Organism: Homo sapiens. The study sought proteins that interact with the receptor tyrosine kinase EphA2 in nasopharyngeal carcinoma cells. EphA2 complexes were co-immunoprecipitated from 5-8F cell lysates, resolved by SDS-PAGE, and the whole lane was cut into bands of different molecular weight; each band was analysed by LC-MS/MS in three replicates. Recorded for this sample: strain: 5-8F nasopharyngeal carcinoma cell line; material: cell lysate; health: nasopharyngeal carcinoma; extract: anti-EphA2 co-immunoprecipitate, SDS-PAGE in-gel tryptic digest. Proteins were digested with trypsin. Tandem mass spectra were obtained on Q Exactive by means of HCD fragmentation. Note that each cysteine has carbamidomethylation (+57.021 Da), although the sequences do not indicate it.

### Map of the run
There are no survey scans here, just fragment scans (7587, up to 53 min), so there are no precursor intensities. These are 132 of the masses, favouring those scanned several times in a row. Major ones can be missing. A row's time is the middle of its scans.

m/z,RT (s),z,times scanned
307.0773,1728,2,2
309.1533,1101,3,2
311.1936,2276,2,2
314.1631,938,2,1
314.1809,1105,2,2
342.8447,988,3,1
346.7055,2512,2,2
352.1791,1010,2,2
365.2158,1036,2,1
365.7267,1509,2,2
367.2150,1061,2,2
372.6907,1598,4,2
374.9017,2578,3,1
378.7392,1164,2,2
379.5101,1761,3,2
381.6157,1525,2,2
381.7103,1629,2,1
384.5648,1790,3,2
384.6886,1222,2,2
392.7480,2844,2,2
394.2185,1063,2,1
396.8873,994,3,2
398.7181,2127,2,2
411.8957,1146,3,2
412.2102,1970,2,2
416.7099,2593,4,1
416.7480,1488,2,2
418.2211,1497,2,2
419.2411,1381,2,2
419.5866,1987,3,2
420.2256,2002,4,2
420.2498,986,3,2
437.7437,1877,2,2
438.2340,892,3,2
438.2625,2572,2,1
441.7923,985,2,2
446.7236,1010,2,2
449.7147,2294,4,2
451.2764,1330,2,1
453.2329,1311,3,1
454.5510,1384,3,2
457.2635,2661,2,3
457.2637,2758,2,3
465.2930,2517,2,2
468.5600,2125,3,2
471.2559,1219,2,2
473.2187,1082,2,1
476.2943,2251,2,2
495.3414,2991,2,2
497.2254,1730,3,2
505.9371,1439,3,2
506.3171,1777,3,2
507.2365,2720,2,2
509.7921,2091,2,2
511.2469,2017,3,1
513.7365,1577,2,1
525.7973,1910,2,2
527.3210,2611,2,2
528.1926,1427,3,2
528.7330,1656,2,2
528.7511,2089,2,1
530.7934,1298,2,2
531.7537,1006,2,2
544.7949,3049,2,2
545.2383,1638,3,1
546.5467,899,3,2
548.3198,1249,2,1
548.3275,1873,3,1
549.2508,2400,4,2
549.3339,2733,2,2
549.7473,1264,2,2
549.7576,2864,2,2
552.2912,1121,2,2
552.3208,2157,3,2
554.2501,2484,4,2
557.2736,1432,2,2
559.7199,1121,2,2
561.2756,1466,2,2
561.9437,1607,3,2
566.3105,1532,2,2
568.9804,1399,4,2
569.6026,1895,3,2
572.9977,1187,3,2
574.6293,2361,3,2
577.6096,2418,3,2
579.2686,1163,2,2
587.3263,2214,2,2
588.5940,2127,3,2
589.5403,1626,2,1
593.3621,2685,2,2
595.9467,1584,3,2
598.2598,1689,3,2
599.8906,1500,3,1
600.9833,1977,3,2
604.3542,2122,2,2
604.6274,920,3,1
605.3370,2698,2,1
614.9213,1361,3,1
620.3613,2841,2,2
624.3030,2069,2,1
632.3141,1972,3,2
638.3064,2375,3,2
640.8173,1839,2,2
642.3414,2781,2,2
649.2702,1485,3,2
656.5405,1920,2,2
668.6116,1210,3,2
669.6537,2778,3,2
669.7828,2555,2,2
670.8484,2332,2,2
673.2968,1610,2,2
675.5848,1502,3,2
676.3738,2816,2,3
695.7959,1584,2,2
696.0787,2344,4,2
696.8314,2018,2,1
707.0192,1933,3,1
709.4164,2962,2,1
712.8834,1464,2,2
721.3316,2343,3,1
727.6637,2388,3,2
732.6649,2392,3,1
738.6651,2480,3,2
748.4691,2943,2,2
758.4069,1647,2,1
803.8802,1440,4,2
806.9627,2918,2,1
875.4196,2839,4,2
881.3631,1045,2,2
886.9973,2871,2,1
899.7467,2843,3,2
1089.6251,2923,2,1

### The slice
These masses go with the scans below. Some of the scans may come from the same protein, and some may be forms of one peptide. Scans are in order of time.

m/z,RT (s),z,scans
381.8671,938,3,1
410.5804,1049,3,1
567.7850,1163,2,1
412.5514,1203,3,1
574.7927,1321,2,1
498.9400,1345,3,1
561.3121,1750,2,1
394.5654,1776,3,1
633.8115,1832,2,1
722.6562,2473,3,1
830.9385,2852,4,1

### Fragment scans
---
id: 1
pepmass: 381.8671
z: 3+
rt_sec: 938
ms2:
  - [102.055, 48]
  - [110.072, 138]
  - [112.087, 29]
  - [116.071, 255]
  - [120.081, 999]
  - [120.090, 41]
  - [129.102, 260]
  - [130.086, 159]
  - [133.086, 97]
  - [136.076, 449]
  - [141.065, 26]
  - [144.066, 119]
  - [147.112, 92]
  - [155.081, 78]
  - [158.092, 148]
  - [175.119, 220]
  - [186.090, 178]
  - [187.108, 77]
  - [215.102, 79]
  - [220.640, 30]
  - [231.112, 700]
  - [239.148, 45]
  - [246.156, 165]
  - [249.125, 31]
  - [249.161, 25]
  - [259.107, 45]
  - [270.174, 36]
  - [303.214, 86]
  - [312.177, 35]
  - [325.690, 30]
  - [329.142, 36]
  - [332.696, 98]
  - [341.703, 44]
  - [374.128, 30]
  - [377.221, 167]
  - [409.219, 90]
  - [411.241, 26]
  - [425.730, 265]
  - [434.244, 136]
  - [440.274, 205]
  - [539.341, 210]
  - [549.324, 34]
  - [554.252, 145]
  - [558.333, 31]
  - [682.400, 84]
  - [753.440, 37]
Peak labels: y1 +K at 147.112, y2 +R at 303.214, y3 +H at 440.274, y3^2 at 220.640, y4 +V at 539.341, y4^2 at 270.174, y5 +E[Methyl] at 682.400, y5^2 at 341.703, y6 +A at 753.440, y6^2 at 377.221, y7^2 +N at 434.244, y1-H2O at 129.102, y1-NH3 at 130.086, y5-H2O^2 at 332.696, y7-NH3^2 at 425.730, b2-H2O at 259.107, a1 at 102.055, a2 at 249.125, internal AE[Methyl]-CO at 187.108, internal AE[Methyl] at 215.102, immonium H at 110.072, immonium R-NH3 at 112.087, immonium F at 120.081
Peptide call: EFNAE[Methyl]VHRK 0.90

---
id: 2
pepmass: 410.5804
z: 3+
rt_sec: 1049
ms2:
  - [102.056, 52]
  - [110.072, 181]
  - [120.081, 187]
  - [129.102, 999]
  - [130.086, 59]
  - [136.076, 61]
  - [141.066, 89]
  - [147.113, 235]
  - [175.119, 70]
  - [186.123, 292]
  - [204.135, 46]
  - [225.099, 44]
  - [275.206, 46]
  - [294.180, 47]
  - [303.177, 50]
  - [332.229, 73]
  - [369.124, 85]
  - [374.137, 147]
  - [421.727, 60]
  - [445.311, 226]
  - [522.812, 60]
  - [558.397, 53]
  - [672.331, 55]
Peak labels: y1 +K at 147.113, y2 +K at 275.206, y3 +G at 332.229, y4 +I at 445.311, y5 +I at 558.397, y9^2 at 522.812, b2 +GK at 186.123, b6 at 672.331, y1-H2O at 129.102, y1-NH3 at 130.086, internal PM[Oxidation]E at 374.137, immonium E at 102.056
Peptide call: GKPM[Oxidation]ELIIGKK 0.99

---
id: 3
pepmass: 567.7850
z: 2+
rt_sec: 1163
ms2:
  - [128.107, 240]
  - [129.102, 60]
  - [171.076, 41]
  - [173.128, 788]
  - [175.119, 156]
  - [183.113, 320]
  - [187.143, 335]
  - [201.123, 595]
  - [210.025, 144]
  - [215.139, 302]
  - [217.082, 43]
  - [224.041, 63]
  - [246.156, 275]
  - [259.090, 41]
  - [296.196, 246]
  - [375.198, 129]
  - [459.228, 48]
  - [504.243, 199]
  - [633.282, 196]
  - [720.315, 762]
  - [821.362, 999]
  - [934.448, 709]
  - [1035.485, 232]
Peak labels: y1 +R at 175.119, y2 +A at 246.156, y3 +E at 375.198, y4 +E at 504.243, y5 +E at 633.282, y6 +S at 720.315, y7 +T at 821.362, y8 +L at 934.448, y9 +T at 1035.485, b2 +VT at 201.123, b2-H2O at 183.113, b3-H2O at 296.196, a2 at 173.128, internal TL-CO at 187.143, internal TL at 215.139, internal SE at 217.082, internal EE at 259.090
Peptide call: VTLTSEEEAR 0.99

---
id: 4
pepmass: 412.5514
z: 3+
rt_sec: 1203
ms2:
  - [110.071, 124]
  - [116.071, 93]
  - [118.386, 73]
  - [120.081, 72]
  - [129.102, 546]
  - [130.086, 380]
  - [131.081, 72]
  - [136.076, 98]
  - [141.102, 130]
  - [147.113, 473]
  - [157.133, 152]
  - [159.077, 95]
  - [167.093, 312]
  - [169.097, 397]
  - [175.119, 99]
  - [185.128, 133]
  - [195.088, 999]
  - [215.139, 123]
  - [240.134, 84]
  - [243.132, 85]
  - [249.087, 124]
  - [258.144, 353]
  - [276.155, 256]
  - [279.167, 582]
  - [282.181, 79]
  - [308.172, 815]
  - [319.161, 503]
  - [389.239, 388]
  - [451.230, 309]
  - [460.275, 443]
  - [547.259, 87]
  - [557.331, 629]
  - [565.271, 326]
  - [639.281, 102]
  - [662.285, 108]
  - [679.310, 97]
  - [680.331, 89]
Peak labels: y1 +K at 147.113, y2 +E at 276.155, y3 +L at 389.239, y4 +A at 460.275, y5 +P at 557.331, y5^2 at 279.167, b2 +GH at 195.088, b3 +L at 308.172, b4 +E[Methyl] at 451.230, b5 +N at 565.271, b6 +N at 679.310, y1-H2O at 129.102, y1-NH3 at 130.086, y2-H2O at 258.144, b5-H2O at 547.259, b6-NH3 at 662.285, a2 at 167.093, internal PA-CO at 141.102, internal AL-CO at 157.133, internal PA at 169.097, internal AL at 185.128, internal LE-CO at 215.139, internal LE at 243.132, internal PAL at 282.181, immonium H at 110.071
Peptide call: GHLE[Methyl]NNPALEK 0.90

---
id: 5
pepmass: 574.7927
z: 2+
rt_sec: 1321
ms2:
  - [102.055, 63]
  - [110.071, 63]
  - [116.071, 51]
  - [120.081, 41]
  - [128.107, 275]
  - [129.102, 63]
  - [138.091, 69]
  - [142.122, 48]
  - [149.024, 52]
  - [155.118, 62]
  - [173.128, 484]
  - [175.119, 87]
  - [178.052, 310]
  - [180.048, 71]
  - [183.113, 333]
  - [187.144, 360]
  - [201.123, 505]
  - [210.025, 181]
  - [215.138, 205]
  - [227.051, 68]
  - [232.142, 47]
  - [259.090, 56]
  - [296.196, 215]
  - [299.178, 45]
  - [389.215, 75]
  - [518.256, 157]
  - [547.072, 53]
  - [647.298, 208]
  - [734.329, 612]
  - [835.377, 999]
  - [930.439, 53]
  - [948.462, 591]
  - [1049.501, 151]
Relative to scan 3, this peptide measures about 14.02 Da heavier. Recurring here: scan 3's b2 and y1. Shifted by that mass: that scan's y3 to 389.215, y4 to 518.256, y5 to 647.298, y6 to 734.329, y7 to 835.377.
Peak labels: y1 +R at 175.119, y3 +E[Methyl]A at 389.215, y4 +E at 518.256, y5 +E at 647.298, y6 +S at 734.329, y7 +T at 835.377, y8 +L at 948.462, y9 +T at 1049.501, b2 +VT at 201.123, b2-H2O at 183.113, b3-H2O at 296.196, a2 at 173.128, internal TL-CO at 187.144, internal TL at 215.138, internal EE at 259.090, immonium E at 102.055
Peptide call: VTLTSEEE[Methyl]AR 0.80; VTLTSEE[Methyl]EAR 0.05

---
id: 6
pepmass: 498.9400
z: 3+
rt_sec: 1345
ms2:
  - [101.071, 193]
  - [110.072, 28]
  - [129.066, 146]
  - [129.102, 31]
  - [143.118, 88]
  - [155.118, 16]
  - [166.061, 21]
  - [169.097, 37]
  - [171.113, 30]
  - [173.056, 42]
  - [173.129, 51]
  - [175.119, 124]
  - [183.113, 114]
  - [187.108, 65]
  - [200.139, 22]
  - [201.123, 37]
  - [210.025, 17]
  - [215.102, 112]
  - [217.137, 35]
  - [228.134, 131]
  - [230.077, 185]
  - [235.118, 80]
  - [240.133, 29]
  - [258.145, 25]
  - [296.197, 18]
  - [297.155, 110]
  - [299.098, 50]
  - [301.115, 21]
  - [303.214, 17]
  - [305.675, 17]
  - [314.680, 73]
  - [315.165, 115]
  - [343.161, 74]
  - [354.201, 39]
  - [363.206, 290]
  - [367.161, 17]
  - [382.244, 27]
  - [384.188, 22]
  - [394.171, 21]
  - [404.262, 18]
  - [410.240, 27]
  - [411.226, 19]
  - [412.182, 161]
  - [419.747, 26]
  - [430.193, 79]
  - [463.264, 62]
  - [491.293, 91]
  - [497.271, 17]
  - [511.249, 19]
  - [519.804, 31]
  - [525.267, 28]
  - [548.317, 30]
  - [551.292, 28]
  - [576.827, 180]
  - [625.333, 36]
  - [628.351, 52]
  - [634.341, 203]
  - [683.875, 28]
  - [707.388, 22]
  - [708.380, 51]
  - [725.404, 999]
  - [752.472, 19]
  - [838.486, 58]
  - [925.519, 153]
Peak labels: y1 +R at 175.119, y2 +K at 303.214, y3 +T at 404.262, y4 +S at 491.293, y5 +H at 628.351, y5^2 at 314.680, y6 +P at 725.404, y6^2 at 363.206, y7 +I at 838.486, y7^2 at 419.747, y8 +S at 925.519, y8^2 at 463.264, y9^2 +L at 519.804, y10^2 +G at 548.317, y11^2 +G at 576.827, y12^2 +D at 634.341, y13^2 +V at 683.875, b2 +GA at 129.066, b3 +V at 228.134, b4 +D at 343.161, y5-H2O^2 at 305.675, y6-H2O at 707.388, y6-NH3 at 708.380, y6-H2O^2 at 354.201, y12-H2O^2 at 625.333, a2 at 101.071, a3 at 200.139, a4 at 315.165, internal AV-CO at 143.118, internal AV at 171.113, internal DG at 173.056, internal LS-CO at 173.129, internal LS-H2O at 183.113, internal VD-CO at 187.108, internal LS at 201.123, internal VD at 215.102, internal DGG at 230.077, internal PH at 235.118, internal GLS-H2O at 240.133, internal GLS at 258.145, internal PHSTK at 551.292, immonium H at 110.072
Peptide call: GAVDGGLSIPHSTKR 0.99

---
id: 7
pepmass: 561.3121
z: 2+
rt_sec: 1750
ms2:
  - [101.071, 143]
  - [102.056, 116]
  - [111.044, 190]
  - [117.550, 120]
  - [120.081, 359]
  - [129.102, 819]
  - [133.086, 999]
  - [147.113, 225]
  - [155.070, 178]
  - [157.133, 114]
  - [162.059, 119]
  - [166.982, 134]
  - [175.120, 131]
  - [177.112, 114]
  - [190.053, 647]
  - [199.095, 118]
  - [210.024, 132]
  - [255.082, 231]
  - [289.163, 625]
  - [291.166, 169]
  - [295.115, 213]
Peak labels: none
Peptide call: unassigned

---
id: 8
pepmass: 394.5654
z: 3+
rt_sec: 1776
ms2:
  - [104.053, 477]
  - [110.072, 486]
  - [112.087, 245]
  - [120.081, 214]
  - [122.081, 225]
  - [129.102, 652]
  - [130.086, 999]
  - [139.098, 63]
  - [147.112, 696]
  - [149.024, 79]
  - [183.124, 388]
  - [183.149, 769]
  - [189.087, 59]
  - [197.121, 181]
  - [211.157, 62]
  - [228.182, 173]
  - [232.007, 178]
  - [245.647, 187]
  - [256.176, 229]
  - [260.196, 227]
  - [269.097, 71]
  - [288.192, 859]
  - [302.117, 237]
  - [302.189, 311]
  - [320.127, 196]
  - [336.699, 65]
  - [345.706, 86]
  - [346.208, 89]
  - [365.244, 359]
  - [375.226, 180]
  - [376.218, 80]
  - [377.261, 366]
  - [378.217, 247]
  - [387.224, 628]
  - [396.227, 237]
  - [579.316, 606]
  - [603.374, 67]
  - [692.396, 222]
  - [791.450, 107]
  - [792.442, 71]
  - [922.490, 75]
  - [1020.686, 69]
Peak labels: none
Peptide call: no reliable match

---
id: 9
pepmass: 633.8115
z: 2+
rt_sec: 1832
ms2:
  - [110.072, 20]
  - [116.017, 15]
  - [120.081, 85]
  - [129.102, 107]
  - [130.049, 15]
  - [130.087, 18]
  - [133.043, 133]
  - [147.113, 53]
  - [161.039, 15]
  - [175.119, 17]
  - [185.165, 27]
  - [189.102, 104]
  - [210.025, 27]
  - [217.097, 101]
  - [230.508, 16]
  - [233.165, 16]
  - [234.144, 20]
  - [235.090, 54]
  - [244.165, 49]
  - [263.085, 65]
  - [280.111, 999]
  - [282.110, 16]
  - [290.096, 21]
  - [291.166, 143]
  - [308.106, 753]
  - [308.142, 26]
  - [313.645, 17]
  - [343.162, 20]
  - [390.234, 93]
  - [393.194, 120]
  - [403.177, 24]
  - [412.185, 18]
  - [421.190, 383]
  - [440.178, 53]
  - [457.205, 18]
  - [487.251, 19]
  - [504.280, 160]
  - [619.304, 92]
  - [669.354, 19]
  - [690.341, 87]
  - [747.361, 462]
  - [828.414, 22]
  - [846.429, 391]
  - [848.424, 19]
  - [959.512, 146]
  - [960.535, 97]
Peak labels: y1 +K at 147.113, y2 +S at 234.144, y3 +G at 291.166, y4 +V at 390.234, y5 +N at 504.280, y6 +D at 619.304, y7 +A at 690.341, y8 +G at 747.361, y9 +V at 846.429, y10 +I at 959.512, b2 +CF at 308.106, b3 +I at 421.190, y1-H2O at 129.102, y1-NH3 at 130.087, y5-NH3 at 487.251, y9-H2O at 828.414, b2-H2O at 290.096, b3-H2O at 403.177, a1 at 133.043, a2 at 280.111, a3 at 393.194, internal VGAD at 343.162, immonium F at 120.081
Peptide call: CFIVGADNVGSK 0.99

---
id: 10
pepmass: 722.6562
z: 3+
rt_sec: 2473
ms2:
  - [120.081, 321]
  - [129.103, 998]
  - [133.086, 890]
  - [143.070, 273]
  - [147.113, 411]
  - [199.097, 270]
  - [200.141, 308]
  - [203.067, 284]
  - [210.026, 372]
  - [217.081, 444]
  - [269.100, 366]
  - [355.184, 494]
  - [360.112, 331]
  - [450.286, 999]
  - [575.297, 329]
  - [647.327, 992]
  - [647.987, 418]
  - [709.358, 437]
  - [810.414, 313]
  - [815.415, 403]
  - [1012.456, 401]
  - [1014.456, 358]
Peak labels: none
Peptide call: no confident match

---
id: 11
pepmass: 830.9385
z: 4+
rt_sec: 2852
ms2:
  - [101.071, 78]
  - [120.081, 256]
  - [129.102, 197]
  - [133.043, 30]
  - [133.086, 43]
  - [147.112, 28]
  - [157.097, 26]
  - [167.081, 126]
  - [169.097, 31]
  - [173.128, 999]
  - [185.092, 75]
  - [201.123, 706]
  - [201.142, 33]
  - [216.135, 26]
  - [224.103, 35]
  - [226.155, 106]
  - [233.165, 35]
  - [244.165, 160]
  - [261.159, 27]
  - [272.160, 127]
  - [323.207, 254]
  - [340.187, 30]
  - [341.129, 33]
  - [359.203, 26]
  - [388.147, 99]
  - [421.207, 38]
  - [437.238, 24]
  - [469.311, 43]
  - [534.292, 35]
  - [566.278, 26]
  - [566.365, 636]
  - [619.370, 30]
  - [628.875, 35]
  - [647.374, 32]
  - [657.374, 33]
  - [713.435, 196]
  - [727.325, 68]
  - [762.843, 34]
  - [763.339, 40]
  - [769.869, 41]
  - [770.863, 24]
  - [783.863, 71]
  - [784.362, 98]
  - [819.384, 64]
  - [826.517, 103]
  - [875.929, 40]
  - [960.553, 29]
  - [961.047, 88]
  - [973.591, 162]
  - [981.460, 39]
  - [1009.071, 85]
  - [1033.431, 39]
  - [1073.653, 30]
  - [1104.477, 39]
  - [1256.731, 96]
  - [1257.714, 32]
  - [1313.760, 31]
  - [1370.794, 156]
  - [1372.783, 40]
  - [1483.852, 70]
Peak labels: none
Peptide call: no peptide assigned

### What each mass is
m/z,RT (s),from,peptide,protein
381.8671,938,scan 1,EFNAE[Methyl]VHRK,RPL5
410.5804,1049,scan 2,GKPM[Oxidation]ELIIGKK,AIP
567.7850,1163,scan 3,VTLTSEEEAR,LDHA
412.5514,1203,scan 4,GHLE[Methyl]NNPALEK,RPLP0 (or a close relative)
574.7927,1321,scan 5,VTLTSEEE[Methyl]AR (site uncertain),LDHA
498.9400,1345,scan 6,GAVDGGLSIPHSTKR,RPL5
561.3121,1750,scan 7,not assigned,-
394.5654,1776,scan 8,not assigned,-
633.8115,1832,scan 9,CFIVGADNVGSK,RPLP0 (or a close relative)
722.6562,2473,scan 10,not assigned,-
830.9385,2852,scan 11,not assigned,-

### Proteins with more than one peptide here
- Scans 1 and 6: 2 peptides of Large ribosomal subunit protein uL18 (RPL5, P46777). These scans cover residues 165-179 and 189-197 of its 297 residues.
- Scans 4 and 9: 2 peptides of Large ribosomal subunit protein uL10 (RPLP0, P05388). These scans cover residues 27-38 and 67-77 of its 317 residues. Each could also come from a close relative.